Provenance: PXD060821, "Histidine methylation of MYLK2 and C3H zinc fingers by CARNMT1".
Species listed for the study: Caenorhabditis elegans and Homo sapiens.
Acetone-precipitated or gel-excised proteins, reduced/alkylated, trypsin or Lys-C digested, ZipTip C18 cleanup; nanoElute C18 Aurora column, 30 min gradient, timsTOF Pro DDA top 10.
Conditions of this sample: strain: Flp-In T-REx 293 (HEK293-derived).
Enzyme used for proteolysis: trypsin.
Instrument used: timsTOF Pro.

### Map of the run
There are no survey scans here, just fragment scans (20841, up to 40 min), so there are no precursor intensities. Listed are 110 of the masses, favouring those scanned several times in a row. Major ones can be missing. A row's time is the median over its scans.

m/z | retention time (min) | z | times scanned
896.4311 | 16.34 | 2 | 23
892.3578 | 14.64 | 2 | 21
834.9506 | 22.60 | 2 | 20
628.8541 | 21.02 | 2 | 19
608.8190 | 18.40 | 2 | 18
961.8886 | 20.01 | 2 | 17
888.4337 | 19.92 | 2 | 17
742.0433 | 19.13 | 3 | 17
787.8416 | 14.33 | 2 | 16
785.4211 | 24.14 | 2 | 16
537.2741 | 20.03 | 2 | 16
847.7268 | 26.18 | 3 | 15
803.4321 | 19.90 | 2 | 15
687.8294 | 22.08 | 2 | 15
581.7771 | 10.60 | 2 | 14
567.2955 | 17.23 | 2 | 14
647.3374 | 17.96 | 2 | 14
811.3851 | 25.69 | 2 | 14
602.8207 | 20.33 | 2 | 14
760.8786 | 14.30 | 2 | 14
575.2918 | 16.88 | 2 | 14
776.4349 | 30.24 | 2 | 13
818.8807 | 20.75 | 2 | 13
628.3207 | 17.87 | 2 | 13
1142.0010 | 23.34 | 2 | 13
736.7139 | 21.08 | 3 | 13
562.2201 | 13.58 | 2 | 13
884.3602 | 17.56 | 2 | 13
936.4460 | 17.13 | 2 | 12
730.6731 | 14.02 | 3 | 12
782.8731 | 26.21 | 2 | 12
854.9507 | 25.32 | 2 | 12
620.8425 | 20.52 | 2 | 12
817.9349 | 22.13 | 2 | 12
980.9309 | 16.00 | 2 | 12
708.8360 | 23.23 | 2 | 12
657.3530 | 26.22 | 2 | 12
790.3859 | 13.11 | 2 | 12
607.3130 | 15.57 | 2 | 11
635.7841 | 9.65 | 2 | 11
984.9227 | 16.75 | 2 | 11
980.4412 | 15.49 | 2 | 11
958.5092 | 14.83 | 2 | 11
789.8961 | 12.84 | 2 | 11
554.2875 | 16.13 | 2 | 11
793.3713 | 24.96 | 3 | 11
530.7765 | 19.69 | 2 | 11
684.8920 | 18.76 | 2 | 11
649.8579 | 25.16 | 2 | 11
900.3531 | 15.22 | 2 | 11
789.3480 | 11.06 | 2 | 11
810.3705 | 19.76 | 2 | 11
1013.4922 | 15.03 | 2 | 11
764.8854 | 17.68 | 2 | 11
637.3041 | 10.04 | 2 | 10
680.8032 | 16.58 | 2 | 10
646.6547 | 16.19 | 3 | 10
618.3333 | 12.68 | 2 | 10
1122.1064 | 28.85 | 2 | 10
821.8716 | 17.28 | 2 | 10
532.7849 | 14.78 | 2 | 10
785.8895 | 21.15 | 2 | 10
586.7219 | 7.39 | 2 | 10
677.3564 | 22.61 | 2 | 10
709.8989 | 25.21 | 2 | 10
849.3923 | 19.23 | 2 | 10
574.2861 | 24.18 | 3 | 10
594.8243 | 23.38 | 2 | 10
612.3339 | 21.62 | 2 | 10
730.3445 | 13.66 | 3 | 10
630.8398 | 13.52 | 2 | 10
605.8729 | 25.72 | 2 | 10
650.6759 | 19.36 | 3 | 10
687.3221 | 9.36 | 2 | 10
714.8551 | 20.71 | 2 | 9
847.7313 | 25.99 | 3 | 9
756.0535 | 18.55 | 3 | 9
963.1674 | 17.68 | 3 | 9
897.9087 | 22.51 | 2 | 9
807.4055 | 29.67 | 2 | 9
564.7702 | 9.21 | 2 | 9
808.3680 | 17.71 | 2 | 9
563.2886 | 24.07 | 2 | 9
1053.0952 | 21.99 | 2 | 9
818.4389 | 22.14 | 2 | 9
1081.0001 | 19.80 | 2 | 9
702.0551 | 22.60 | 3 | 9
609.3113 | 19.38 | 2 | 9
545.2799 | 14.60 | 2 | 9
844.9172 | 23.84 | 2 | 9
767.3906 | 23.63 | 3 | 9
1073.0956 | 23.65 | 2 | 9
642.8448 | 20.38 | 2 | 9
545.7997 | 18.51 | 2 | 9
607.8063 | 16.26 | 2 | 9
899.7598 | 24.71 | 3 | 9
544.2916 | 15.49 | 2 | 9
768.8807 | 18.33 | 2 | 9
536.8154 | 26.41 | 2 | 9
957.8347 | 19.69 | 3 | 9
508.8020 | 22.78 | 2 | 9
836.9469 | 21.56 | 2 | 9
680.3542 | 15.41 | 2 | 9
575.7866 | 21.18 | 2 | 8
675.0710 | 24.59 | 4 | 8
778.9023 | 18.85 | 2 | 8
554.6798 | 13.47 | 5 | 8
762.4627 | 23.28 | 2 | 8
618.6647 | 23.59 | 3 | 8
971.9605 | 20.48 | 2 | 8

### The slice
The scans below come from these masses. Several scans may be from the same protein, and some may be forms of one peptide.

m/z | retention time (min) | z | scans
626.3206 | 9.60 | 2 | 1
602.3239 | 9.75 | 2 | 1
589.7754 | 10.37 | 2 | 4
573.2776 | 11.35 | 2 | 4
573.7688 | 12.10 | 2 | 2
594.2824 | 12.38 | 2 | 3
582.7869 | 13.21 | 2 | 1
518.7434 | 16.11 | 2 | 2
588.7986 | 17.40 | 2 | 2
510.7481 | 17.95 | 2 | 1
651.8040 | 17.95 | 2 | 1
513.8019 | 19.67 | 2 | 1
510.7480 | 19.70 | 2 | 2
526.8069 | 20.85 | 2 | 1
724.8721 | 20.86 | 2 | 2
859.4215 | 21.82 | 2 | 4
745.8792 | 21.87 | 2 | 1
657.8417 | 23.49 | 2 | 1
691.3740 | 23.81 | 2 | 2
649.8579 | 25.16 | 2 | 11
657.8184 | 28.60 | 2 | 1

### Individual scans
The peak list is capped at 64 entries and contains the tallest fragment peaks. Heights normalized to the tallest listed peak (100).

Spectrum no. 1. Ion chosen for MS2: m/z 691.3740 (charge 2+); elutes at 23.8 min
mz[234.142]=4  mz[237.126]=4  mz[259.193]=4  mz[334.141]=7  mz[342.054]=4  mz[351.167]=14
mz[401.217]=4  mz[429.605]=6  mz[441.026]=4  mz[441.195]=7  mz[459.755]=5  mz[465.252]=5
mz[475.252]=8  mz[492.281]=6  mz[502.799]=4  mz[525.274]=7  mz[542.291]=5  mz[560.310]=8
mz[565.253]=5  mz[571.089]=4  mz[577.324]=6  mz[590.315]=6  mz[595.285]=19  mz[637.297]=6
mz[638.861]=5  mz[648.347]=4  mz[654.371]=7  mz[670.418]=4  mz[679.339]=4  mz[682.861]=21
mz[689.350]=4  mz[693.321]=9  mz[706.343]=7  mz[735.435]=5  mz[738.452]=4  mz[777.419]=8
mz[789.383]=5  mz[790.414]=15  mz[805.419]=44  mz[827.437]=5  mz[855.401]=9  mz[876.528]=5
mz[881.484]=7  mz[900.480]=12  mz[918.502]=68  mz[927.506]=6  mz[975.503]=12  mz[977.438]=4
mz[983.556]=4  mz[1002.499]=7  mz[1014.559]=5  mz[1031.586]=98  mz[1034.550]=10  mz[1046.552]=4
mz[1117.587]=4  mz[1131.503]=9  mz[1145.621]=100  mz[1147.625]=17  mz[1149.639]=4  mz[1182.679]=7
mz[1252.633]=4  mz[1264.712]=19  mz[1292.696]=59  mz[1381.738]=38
Proposed peptides:
  KHPEVDVLINFA [0.99]
Source protein: ATP-citrate synthase (ACLY, P53396, Homo sapiens)
Annotated peaks: 237.13 [y(2)], 351.17 [y(3)], 577.32 [y(5)], 706.34 [b(6)], 805.42 [b(7)], 918.50 [b(8)], 459.76 [b(8)²⁺], 1031.59 [b(9)], 1145.62 [b(10)], 1292.70 [b(11)], 334.14 [y(3)-NH3], 560.31 [y(5)-NH3], 1002.50 [y(9)-NH3], 900.48 [b(8)-H2O], 1014.56 [b(9)-NH3], 777.42 [a(7)], 682.86 [precursor-NH3²⁺], 1381.74 [precursor], 441.20 [int. PEVD]

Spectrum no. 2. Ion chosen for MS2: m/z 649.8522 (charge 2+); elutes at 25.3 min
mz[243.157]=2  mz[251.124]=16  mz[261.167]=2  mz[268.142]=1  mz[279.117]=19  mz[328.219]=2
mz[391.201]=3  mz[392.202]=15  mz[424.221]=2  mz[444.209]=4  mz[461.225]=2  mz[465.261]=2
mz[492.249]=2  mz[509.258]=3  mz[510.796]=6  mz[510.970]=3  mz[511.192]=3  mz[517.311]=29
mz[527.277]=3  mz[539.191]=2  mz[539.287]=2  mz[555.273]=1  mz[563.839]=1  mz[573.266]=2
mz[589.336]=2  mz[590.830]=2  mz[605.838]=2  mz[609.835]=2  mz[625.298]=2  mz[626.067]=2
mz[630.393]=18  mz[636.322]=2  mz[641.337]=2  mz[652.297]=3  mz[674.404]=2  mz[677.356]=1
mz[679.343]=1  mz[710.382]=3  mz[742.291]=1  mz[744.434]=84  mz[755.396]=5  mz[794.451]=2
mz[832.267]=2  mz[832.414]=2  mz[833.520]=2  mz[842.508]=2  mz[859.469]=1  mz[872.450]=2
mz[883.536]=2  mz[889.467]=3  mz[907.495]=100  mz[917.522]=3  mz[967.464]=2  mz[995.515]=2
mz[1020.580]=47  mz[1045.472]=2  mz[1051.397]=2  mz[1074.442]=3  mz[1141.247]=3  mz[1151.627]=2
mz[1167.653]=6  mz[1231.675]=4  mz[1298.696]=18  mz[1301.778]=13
Proposed peptides:
  MFLYNLTLQR [0.99]
Source protein: Splicing factor 3B subunit 3 (SF3B3, Q15393, Homo sapiens)
Annotated peaks: 517.31 [y(4)], 630.39 [y(5)], 744.43 [y(6)], 907.50 [y(7)], 1020.58 [y(8)], 510.80 [y(8)²⁺], 1167.65 [y(9)], 279.12 [b(2)], 392.20 [b(3)], 555.27 [b(4)], 251.12 [a(2)], 641.34 [precursor-NH3²⁺], 1298.70 [precursor], 391.20 [int. LYN], 424.22 [int. FLY], 492.25 [int. YNLT]

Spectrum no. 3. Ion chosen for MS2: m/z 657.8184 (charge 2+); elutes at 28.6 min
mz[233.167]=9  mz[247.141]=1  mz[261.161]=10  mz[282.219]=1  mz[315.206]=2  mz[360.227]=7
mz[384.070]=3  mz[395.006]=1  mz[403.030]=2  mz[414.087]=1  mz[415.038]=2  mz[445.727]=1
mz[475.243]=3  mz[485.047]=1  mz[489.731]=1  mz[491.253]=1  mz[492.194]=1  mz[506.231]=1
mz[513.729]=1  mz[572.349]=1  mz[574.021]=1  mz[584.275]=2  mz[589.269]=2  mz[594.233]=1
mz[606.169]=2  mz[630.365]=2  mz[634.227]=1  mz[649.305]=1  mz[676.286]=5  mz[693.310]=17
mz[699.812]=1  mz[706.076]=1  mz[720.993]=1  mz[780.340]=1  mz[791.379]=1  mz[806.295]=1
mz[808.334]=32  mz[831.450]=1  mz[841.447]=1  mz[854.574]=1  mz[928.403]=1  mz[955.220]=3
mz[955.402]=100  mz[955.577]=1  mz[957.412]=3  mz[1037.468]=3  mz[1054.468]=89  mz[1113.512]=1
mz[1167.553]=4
Proposed peptides:
  FLVFDW[+31.9898]NWR [0.80]
  FLVFDWNW[+31.9898]R [0.10]
Same sequence; the site is what is uncertain.
Source protein: Protein CMSS1 (CMSS1, Q9BQ75, Homo sapiens)
Annotated peaks for the leading candidate: 475.24 [y(3)], 693.31 [y(4)], 808.33 [y(5)], 955.40 [y(6)], 1054.47 [y(7)], 1167.55 [y(8)], 584.28 [y(8)²⁺], 261.16 [b(2)], 360.23 [b(3)], 676.29 [y(4)-NH3], 233.17 [a(2)], 649.31 [precursor-NH3²⁺], 247.14 [int. VF], 634.23 [int. DW[+31.9898]NW]

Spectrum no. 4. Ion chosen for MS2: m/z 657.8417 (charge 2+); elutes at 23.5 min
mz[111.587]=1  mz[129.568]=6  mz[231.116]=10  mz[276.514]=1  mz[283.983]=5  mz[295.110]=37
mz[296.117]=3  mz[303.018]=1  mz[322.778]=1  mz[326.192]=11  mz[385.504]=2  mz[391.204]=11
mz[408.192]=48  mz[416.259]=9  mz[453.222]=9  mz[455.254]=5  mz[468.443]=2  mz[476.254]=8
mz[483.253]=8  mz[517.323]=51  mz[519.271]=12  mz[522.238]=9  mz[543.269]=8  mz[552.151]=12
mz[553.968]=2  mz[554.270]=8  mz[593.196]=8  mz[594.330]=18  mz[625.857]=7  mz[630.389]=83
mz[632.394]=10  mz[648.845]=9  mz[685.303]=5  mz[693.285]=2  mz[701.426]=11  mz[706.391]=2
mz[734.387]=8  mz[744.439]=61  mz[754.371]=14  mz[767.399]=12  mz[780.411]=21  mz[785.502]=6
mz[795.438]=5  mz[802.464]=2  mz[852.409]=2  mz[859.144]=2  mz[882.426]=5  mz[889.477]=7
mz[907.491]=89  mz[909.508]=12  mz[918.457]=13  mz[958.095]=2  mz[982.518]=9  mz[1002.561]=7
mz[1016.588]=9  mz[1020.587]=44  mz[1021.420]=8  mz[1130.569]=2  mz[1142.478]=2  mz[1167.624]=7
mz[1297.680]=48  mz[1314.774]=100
Compared with scan 2, the neutral mass is about 15.98 Da heavier. The peaks in common include scan 2's y(5), y(6), y(7) and y(8). Shifted by that mass: that scan's b(3) to 408.19.
Proposed peptides:
  M[+15.9949]FLYNLTLQR [0.99]
Source protein: Splicing factor 3B subunit 3 (SF3B3, Q15393, Homo sapiens)
Annotated peaks: 416.26 [y(3)], 630.39 [y(5)], 744.44 [y(6)], 907.49 [y(7)], 1020.59 [y(8)], 295.11 [b(2)], 408.19 [b(3)], 685.30 [b(5)], 889.48 [y(7)-H2O], 1002.56 [y(8)-H2O], 734.39 [b(6)-CH4SO], 648.85 [precursor-H2O²⁺]

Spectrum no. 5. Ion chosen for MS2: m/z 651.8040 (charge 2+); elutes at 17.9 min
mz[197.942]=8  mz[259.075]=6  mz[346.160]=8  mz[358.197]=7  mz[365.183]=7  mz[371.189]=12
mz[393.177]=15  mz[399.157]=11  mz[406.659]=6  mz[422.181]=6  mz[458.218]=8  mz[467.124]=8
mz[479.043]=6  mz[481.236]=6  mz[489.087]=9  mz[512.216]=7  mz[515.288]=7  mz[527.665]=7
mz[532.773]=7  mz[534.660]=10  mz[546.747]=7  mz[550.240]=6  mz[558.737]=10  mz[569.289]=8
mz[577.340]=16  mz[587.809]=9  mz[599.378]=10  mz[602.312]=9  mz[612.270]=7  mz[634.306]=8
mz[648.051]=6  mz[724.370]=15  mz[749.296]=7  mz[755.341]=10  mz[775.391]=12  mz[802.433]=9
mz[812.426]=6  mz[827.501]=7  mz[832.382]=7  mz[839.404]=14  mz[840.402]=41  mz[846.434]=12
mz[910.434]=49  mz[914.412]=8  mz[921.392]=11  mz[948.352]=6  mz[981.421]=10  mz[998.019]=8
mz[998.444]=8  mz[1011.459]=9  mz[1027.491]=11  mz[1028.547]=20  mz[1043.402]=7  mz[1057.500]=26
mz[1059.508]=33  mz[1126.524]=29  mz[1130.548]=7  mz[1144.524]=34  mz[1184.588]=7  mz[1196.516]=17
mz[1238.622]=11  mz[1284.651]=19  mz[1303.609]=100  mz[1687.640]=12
Proposed peptides:
  ASSFADM[+15.9949]M[+15.9949]GILK [0.99]
Source protein: Mitochondrial fission regulator 1-like (MTFR1L, Q9H019, Homo sapiens)
Annotated peaks: 577.34 [y(5)], 724.37 [y(6)], 839.40 [y(7)], 910.43 [y(8)], 1057.50 [y(9)], 1144.52 [y(10)], 393.18 [b(4)], 1043.40 [b(10)], 846.43 [y(8)-CH4SO], 1126.52 [y(10)-H2O], 365.18 [a(4)], 467.12 [int. DM[+15.9949]M[+15.9949]G]

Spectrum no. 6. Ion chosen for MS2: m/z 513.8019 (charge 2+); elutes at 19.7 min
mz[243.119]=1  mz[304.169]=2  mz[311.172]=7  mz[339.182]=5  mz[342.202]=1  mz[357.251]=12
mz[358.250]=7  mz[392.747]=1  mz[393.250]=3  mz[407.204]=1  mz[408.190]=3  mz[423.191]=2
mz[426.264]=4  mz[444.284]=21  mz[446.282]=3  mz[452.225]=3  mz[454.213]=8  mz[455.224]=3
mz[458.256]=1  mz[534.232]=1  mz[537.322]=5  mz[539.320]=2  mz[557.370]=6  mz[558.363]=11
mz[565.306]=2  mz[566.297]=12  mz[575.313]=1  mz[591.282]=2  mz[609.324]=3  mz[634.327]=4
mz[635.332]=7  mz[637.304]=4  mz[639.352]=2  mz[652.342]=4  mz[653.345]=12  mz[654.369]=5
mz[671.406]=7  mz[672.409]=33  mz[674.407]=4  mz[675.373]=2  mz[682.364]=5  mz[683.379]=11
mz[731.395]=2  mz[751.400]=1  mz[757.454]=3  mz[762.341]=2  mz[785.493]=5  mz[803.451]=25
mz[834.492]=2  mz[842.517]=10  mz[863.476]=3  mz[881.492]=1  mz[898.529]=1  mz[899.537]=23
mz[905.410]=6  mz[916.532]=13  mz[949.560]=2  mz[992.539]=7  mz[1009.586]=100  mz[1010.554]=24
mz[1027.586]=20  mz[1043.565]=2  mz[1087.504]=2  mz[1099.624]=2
Proposed peptides:
  QGGLNLSPLK [0.99]
Source protein: Protein CMSS1 (CMSS1, Q9BQ75, Homo sapiens)
Annotated peaks: 357.25 [y(3)], 444.28 [y(4)], 557.37 [y(5)], 671.41 [y(6)], 392.75 [y(7)²⁺], 898.53 [y(9)], 426.26 [y(4)-H2O], 654.37 [y(6)-NH3], 881.49 [y(9)-NH3], 452.23 [b(5)-H2O], 565.31 [b(6)-H2O], 566.30 [b(6)-NH3], 652.34 [b(7)-H2O], 863.48 [b(9)-NH3]

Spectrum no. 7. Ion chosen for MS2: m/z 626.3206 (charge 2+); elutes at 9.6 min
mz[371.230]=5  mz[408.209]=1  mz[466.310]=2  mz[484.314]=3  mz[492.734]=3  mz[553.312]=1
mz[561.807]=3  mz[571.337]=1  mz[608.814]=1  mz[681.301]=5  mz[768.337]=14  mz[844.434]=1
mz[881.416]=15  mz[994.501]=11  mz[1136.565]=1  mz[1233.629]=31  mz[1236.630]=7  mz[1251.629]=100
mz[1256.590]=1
Proposed peptides:
  EKLLSGSESSSK [0.99]
Source protein: Protein FAM133B (FAM133B, Q5BKY9, Homo sapiens)
Annotated peaks: 408.21 [y(4)], 681.30 [y(7)], 768.34 [y(8)], 881.42 [y(9)], 994.50 [y(10)], 561.81 [y(11)²⁺], 371.23 [b(3)], 484.31 [b(4)], 571.34 [b(5)], 844.43 [b(8)], 466.31 [b(4)-H2O]

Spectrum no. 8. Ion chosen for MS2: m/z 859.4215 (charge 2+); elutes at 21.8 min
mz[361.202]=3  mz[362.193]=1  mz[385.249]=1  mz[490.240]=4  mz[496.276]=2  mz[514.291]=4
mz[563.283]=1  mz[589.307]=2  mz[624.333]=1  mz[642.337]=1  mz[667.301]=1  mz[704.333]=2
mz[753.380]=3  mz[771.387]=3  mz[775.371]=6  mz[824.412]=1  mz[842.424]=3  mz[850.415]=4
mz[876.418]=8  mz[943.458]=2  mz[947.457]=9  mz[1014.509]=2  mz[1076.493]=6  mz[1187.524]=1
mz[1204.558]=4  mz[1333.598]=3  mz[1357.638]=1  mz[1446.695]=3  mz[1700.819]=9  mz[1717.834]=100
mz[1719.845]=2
Proposed peptides:
  LGTLEQEATADVEWR [0.99]
Source protein: U3 small nucleolar ribonucleoprotein protein IMP4 (IMP4, Q96G21, Homo sapiens)
Annotated peaks: 361.20 [y(2)], 490.24 [y(3)], 589.31 [y(4)], 704.33 [y(5)], 775.37 [y(6)], 876.42 [y(7)], 947.46 [y(8)], 1076.49 [y(9)], 1204.56 [y(10)], 1333.60 [y(11)], 667.30 [y(11)²⁺], 1446.70 [y(12)], 385.25 [b(4)], 514.29 [b(5)], 642.34 [b(6)], 771.39 [b(7)], 842.42 [b(8)], 1014.51 [b(10)], 1357.64 [b(13)], 1187.52 [y(10)-NH3], 496.28 [b(5)-H2O], 624.33 [b(6)-H2O], 753.38 [b(7)-H2O], 824.41 [b(8)-H2O], 850.42 [precursor-H2O²⁺], 1717.83 [precursor]

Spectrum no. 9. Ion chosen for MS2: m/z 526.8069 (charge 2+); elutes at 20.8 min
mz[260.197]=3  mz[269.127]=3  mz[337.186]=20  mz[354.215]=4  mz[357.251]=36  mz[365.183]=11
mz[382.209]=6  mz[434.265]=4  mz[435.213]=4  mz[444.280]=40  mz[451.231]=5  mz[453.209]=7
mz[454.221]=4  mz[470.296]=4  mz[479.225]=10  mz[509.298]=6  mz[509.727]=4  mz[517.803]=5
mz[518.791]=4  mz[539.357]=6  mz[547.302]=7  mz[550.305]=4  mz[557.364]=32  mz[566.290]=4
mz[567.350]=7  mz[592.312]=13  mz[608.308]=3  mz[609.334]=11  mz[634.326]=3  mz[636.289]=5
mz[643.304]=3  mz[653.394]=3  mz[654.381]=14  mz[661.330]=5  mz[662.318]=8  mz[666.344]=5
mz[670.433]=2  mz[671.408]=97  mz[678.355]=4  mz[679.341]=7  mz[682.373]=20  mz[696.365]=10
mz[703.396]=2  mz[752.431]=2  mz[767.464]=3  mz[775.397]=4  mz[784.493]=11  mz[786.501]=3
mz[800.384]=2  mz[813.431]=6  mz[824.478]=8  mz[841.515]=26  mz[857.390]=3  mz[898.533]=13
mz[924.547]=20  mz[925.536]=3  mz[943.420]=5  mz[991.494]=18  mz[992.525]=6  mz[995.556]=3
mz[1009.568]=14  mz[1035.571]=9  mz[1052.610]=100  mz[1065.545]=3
Relative to scan 6, the neutral mass is about 26.01 Da heavier. Shared peaks include scan 6's y(3), y(4), y(5), y(6) and y(9).
Proposed peptides:
  [+26.0157]-QGGLNLSPLK [0.80]
  something else [0.20]
Source protein: Protein CMSS1 (CMSS1, Q9BQ75, Homo sapiens), if the peptide is right
Annotated peaks: 260.20 [y(2)], 357.25 [y(3)], 444.28 [y(4)], 557.36 [y(5)], 671.41 [y(6)], 784.49 [y(7)], 841.52 [y(8)], 898.53 [y(9)], 269.13 [b(3)], 382.21 [b(4)], 609.33 [b(6)], 696.37 [b(7)], 539.36 [y(5)-H2O], 653.39 [y(6)-H2O], 654.38 [y(6)-NH3], 767.46 [y(7)-NH3], 824.48 [y(8)-NH3], 365.18 [b(4)-NH3], 479.23 [b(5)-NH3], 592.31 [b(6)-NH3], 678.36 [b(7)-H2O], 679.34 [b(7)-NH3], 775.40 [b(8)-H2O], 354.22 [a(4)], 517.80 [precursor-H2O²⁺], 1052.61 [precursor]

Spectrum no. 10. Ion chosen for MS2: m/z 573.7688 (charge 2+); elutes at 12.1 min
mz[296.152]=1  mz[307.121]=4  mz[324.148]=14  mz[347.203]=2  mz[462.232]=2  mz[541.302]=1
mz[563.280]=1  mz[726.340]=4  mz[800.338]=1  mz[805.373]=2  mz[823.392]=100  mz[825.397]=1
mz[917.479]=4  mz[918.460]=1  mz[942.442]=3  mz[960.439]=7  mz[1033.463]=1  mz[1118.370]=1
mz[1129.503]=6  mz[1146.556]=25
Proposed peptides:
  WHPYTN[+0.9840]TAR [0.99]
Source protein: U3 small nucleolar ribonucleoprotein protein IMP4 (IMP4, Q96G21, Homo sapiens)
Annotated peaks: 347.20 [y(3)], 462.23 [y(4)], 563.28 [y(5)], 726.34 [y(6)], 823.39 [y(7)], 960.44 [y(8)], 324.15 [b(2)], 800.34 [b(6)], 805.37 [y(7)-H2O], 942.44 [y(8)-H2O], 296.15 [a(2)]

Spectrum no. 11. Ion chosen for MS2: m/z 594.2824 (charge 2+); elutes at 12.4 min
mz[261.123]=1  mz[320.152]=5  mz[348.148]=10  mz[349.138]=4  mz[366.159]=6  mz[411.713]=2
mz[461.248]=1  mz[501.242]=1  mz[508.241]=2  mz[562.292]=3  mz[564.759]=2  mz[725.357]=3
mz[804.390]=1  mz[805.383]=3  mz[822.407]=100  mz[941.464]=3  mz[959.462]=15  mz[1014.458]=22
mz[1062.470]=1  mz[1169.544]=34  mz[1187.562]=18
Proposed peptides:
  [+42.0106]-WHPYTNTAR [0.85]
  something else [0.15]
Source protein: U3 small nucleolar ribonucleoprotein protein IMP4 (IMP4, Q96G21, Homo sapiens)
Annotated peaks: 461.25 [y(4)], 562.29 [y(5)], 725.36 [y(6)], 822.41 [y(7)], 411.71 [y(7)²⁺], 959.46 [y(8)], 366.16 [b(2)], 804.39 [y(7)-H2O], 805.38 [y(7)-NH3], 941.46 [y(8)-H2O], 348.15 [b(2)-H2O], 1187.56 [precursor], 261.12 [int. PY]

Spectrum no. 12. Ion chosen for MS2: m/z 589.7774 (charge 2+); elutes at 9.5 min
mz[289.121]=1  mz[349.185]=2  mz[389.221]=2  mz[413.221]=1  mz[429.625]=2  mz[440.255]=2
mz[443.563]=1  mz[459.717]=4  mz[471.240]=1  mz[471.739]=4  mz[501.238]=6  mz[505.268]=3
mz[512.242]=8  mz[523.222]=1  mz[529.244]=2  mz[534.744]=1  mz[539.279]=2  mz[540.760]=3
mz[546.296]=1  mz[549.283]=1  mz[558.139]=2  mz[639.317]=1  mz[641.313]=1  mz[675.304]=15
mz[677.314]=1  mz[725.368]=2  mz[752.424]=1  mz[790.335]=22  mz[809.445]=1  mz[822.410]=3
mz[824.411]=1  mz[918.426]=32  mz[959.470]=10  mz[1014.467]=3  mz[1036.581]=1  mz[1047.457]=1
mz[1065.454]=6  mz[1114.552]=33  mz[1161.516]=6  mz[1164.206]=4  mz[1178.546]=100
Proposed peptides:
  LM[+15.9949]KDYYSSR [0.99]
Source protein: Protein CMSS1 (CMSS1, Q9BQ75, Homo sapiens)
Annotated peaks: 349.19 [y(3)], 512.24 [y(4)], 675.30 [y(5)], 790.34 [y(6)], 918.43 [y(7)], 459.72 [y(7)²⁺], 1065.45 [y(8)], 389.22 [b(3)], 1047.46 [y(8)-H2O], 1178.55 [precursor]

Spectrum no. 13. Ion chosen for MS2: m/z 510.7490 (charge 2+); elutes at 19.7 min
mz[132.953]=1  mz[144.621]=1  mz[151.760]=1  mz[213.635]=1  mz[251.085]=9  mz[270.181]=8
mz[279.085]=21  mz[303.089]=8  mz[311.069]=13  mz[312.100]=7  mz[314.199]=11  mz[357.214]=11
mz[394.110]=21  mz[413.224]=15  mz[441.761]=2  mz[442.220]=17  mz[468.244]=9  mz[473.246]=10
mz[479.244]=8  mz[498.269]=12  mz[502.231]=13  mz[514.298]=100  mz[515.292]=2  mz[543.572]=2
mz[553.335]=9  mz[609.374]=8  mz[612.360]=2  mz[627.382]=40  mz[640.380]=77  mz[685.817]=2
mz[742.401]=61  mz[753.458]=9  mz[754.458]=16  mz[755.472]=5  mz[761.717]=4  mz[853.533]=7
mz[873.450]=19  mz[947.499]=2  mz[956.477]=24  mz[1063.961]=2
Proposed peptides:
  M[+15.9949]MDIPEIR [0.98]
Source protein: Protein CMSS1 (CMSS1, Q9BQ75, Homo sapiens)
Annotated peaks: 514.30 [y(4)], 627.38 [y(5)], 873.45 [y(7)], 279.09 [b(2)], 394.11 [b(3)], 609.37 [y(5)-H2O], 251.09 [a(2)], 502.23 [precursor-NH3²⁺]

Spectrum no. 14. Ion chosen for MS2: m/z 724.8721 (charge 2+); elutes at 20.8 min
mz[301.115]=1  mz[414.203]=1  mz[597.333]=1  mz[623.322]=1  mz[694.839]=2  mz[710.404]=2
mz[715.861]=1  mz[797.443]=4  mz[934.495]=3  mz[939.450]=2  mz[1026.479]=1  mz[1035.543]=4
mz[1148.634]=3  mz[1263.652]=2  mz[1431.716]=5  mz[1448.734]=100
Proposed peptides:
  ANDLTHSLSSYLK [0.99]
Source protein: Protein CMSS1 (CMSS1, Q9BQ75, Homo sapiens)
Annotated peaks: 597.33 [y(5)], 710.40 [y(6)], 797.44 [y(7)], 934.50 [y(8)], 1035.54 [y(9)], 1148.63 [y(10)], 1263.65 [y(11)], 301.12 [b(3)], 414.20 [b(4)], 939.45 [b(9)], 1026.48 [b(10)], 623.32 [y(11)-H2O²⁺], 715.86 [precursor-H2O²⁺], 1448.73 [precursor]

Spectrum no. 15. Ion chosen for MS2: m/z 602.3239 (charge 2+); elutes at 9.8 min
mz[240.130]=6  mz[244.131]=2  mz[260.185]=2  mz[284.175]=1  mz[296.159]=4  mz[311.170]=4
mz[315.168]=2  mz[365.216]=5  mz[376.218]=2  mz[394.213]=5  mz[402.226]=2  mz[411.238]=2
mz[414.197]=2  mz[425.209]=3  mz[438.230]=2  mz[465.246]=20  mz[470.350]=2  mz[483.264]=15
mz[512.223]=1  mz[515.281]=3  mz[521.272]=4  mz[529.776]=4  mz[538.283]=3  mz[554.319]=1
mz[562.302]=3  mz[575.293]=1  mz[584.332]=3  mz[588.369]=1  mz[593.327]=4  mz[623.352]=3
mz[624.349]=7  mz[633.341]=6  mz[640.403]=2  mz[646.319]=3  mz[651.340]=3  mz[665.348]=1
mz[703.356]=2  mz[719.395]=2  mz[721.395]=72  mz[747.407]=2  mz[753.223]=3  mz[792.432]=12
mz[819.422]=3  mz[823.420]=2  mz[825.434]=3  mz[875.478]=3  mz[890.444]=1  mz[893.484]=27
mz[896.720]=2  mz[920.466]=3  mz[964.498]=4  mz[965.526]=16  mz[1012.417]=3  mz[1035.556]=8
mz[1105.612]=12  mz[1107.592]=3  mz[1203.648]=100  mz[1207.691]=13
Proposed peptides: unknown

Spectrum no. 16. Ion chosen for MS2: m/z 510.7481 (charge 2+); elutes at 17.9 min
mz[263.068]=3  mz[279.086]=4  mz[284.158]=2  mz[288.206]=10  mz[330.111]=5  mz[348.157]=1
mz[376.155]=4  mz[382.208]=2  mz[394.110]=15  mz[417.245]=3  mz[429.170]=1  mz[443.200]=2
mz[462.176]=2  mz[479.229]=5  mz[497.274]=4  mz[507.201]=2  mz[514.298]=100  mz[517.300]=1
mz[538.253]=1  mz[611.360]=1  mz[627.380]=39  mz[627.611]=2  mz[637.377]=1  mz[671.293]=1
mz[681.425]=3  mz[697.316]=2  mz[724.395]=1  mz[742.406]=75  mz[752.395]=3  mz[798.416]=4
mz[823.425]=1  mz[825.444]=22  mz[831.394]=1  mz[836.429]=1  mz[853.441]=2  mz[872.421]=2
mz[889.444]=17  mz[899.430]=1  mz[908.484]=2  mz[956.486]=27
Same precursor as scan 13, but 2 min earlier. A modification may sit on another residue here, which would move the fragments between the two sites. Recurring here: scan 13's b(2), b(3), y(4) and y(5).
Proposed peptides:
  MM[+15.9949]DIPEIR [0.98]
Source protein: Protein CMSS1 (CMSS1, Q9BQ75, Homo sapiens)
Annotated peaks: 288.21 [y(2)], 417.25 [y(3)], 514.30 [y(4)], 627.38 [y(5)], 742.41 [y(6)], 889.44 [y(7)], 279.09 [b(2)], 394.11 [b(3)], 507.20 [b(4)], 497.27 [y(4)-NH3], 724.40 [y(6)-H2O], 825.44 [y(7)-CH4SO], 872.42 [y(7)-NH3], 330.11 [b(3)-CH4SO], 263.07 [int. M[+15.9949]D], 376.16 [int. M[+15.9949]DI]

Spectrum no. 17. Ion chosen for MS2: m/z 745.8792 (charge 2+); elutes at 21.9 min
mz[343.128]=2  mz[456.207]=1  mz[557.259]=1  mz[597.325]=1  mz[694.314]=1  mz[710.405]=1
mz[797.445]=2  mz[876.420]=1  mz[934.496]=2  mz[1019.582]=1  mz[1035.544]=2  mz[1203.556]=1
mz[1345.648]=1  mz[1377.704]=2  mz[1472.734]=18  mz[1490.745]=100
Proposed peptides:
  [+42.0106]-ANDLTHSLSSYLK [0.40]
  something else [0.60]
Source protein: Protein CMSS1 (CMSS1, Q9BQ75, Homo sapiens), if the peptide is right
Annotated peaks: 597.33 [y(5)], 710.41 [y(6)], 797.45 [y(7)], 934.50 [y(8)], 1035.54 [y(9)], 1377.70 [y(12)], 343.13 [b(3)], 456.21 [b(4)], 557.26 [b(5)], 694.31 [b(6)], 876.42 [b(8)-H2O], 1490.75 [precursor]

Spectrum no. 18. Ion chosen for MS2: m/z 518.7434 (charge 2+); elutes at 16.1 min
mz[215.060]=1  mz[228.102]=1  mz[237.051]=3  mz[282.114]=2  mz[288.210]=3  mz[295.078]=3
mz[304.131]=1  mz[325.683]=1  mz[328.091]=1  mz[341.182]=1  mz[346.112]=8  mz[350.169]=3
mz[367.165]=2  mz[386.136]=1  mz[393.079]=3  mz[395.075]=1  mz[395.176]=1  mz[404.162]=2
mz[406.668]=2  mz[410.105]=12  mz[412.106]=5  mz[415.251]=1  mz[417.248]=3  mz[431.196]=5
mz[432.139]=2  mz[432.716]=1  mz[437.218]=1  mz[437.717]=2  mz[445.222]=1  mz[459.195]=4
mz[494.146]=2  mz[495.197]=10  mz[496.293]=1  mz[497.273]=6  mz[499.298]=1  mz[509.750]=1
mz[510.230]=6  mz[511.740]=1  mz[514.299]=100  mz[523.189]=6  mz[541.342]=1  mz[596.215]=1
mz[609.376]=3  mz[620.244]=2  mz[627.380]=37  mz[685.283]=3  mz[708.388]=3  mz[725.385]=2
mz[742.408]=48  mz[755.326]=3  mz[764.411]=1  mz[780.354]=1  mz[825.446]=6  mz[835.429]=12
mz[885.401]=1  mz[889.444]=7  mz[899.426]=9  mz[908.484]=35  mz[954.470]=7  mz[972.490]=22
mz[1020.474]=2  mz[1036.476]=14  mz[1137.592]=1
Against scan 13, the neutral mass is about 15.99 Da heavier. Recurring here: that scan's y(4) and y(5). Moved by the same mass: that scan's b(2) to 295.08, b(3) to 410.11, y(7) to 889.44.
Proposed peptides:
  M[+15.9949]M[+15.9949]DIPEIR [0.99]
Source protein: Protein CMSS1 (CMSS1, Q9BQ75, Homo sapiens)
Annotated peaks: 417.25 [y(3)], 514.30 [y(4)], 627.38 [y(5)], 742.41 [y(6)], 889.44 [y(7)], 445.22 [y(7)²⁺], 295.08 [b(2)], 410.11 [b(3)], 523.19 [b(4)], 620.24 [b(5)], 496.29 [y(4)-H2O], 497.27 [y(4)-NH3], 609.38 [y(5)-H2O], 725.39 [y(6)-NH3], 825.45 [y(7)-CH4SO], 685.28 [b(6)-CH4SO], 495.20 [a(4)], 510.23 [precursor-NH3²⁺], 1036.48 [precursor]

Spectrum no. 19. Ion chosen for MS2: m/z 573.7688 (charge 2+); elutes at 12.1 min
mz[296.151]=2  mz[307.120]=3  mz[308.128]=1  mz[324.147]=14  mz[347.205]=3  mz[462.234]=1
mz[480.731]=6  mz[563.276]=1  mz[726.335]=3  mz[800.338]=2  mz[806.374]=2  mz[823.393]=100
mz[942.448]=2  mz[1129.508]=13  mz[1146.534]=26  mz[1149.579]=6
Same precursor as scan 10 and at about the same time. Recurring here: scan 10's b(2), b(6), y(3), y(4), y(5), y(6) and y(7).
Proposed peptides:
  WHPYTN[+0.9840]TAR [0.99]
Source protein: U3 small nucleolar ribonucleoprotein protein IMP4 (IMP4, Q96G21, Homo sapiens)
Annotated peaks: 347.21 [y(3)], 462.23 [y(4)], 563.28 [y(5)], 726.34 [y(6)], 823.39 [y(7)], 480.73 [y(8)²⁺], 324.15 [b(2)], 800.34 [b(6)], 806.37 [y(7)-NH3], 942.45 [y(8)-H2O], 296.15 [a(2)], 1146.53 [precursor]

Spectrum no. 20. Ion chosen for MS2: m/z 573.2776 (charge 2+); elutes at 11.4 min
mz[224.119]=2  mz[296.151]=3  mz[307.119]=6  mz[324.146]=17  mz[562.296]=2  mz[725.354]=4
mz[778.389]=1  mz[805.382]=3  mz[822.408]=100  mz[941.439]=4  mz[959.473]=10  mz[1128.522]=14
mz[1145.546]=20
Against scan 10, the neutral mass is about 0.98 Da lighter. Shared peaks include that scan's b(2). Moved by the same mass: that scan's y(5) to 562.30, y(6) to 725.35, y(7) to 822.41, y(8) to 959.47.
Proposed peptides:
  WHPYTNTAR [0.99]
Source protein: U3 small nucleolar ribonucleoprotein protein IMP4 (IMP4, Q96G21, Homo sapiens)
Annotated peaks: 562.30 [y(5)], 725.35 [y(6)], 822.41 [y(7)], 959.47 [y(8)], 324.15 [b(2)], 805.38 [y(7)-NH3], 296.15 [a(2)], 1145.55 [precursor]

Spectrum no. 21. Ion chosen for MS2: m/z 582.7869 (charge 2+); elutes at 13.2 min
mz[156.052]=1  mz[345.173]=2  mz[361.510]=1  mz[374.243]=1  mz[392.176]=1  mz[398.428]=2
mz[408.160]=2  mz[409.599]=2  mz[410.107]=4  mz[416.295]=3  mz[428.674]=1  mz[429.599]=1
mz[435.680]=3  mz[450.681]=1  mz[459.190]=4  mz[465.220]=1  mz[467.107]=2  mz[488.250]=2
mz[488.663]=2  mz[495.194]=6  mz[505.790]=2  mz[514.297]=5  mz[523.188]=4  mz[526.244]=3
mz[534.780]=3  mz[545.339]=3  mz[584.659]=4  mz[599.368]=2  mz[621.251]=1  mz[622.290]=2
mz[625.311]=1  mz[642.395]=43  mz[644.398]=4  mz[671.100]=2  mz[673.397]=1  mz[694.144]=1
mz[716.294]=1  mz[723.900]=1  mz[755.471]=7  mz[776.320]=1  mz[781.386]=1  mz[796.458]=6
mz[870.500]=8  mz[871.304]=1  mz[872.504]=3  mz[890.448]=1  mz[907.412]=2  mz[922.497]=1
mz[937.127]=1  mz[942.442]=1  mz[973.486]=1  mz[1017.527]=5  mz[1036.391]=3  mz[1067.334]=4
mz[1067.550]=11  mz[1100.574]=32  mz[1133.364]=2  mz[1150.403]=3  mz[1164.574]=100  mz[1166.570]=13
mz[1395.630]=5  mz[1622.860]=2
Relative to scan 18, the neutral mass is about 128.09 Da heavier. The peaks in common include that scan's b(3) and b(4). Shifted by that mass: scan 18's y(3) to 545.34 (y(4) here), y(4) to 642.40 (y(5) here), y(5) to 755.47 (y(6) here), y(6) to 870.50 (y(7) here), y(7) to 1017.53 (y(8) here).
Proposed peptides:
  M[+15.9949]M[+15.9949]DIPEIRK [0.99]
Source protein: Protein CMSS1 (CMSS1, Q9BQ75, Homo sapiens)
Annotated peaks: 416.30 [y(3)], 545.34 [y(4)], 642.40 [y(5)], 755.47 [y(6)], 870.50 [y(7)], 1017.53 [y(8)], 410.11 [b(3)], 523.19 [b(4)], 459.19 [b(4)-CH4SO], 495.19 [a(4)], 1164.57 [precursor]

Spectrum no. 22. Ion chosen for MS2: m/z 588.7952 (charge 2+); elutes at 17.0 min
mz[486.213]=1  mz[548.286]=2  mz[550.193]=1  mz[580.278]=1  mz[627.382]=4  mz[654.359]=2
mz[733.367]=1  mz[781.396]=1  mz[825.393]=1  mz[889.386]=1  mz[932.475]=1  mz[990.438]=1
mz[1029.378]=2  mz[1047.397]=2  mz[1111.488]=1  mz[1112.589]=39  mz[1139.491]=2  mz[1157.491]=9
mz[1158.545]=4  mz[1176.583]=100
Proposed peptides:
  RMM[+15.9949]DIPEIR [0.55]
  RM[+15.9949]MDIPEIR [0.35]
Same sequence; the site is what is uncertain.
Source protein: Protein CMSS1 (CMSS1, Q9BQ75, Homo sapiens)
Annotated peaks for the leading candidate: 627.38 [y(5)], 889.39 [b(7)], 486.21 [b(4)-CH4SO], 825.39 [b(7)-CH4SO], 580.28 [precursor-NH3²⁺], 1176.58 [precursor]

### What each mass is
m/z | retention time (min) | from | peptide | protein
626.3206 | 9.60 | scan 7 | EKLLSGSESSSK | FAM133B
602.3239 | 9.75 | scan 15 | unknown | -
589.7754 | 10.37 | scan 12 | LM[+15.9949]KDYYSSR | CMSS1
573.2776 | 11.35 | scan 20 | WHPYTNTAR | IMP4
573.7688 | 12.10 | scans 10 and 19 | WHPYTN[+0.9840]TAR | IMP4
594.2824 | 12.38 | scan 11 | [+42.0106]-WHPYTNTAR | IMP4
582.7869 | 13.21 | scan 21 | M[+15.9949]M[+15.9949]DIPEIRK | CMSS1
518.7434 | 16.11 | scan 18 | M[+15.9949]M[+15.9949]DIPEIR | CMSS1
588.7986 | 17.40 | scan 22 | RMM[+15.9949]DIPEIR (site uncertain) | CMSS1
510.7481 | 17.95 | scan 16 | MM[+15.9949]DIPEIR | CMSS1
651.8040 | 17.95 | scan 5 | ASSFADM[+15.9949]M[+15.9949]GILK | MTFR1L
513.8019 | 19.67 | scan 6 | QGGLNLSPLK | CMSS1
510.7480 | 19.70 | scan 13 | M[+15.9949]MDIPEIR | CMSS1
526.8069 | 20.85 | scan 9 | [+26.0157]-QGGLNLSPLK (uncertain) | CMSS1, if the peptide is right
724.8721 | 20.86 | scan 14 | ANDLTHSLSSYLK | CMSS1
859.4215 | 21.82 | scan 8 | LGTLEQEATADVEWR | IMP4
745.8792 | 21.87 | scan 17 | [+42.0106]-ANDLTHSLSSYLK (only a guess) | CMSS1, if the peptide is right
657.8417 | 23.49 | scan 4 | M[+15.9949]FLYNLTLQR | SF3B3
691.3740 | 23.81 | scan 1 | KHPEVDVLINFA | ACLY
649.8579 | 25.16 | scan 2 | MFLYNLTLQR | SF3B3
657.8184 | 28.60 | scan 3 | FLVFDW[+31.9898]NWR (site uncertain) | CMSS1

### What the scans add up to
- Scans 3, 6, 12, 13, 14, 16, 18, 21 and 22: 7 peptides of Protein CMSS1 (CMSS1, Q9BQ75, Homo sapiens). These scans cover residues 98-106, 125-137, 222-240 and 246-255 of its 279 residues. Scans 9 and 17 may belong here too.
- Scans 8, 10, 11, 19 and 20: 2 peptides of U3 small nucleolar ribonucleoprotein protein IMP4 (IMP4, Q96G21, Homo sapiens). These scans cover residues 260-283 of its 291 residues.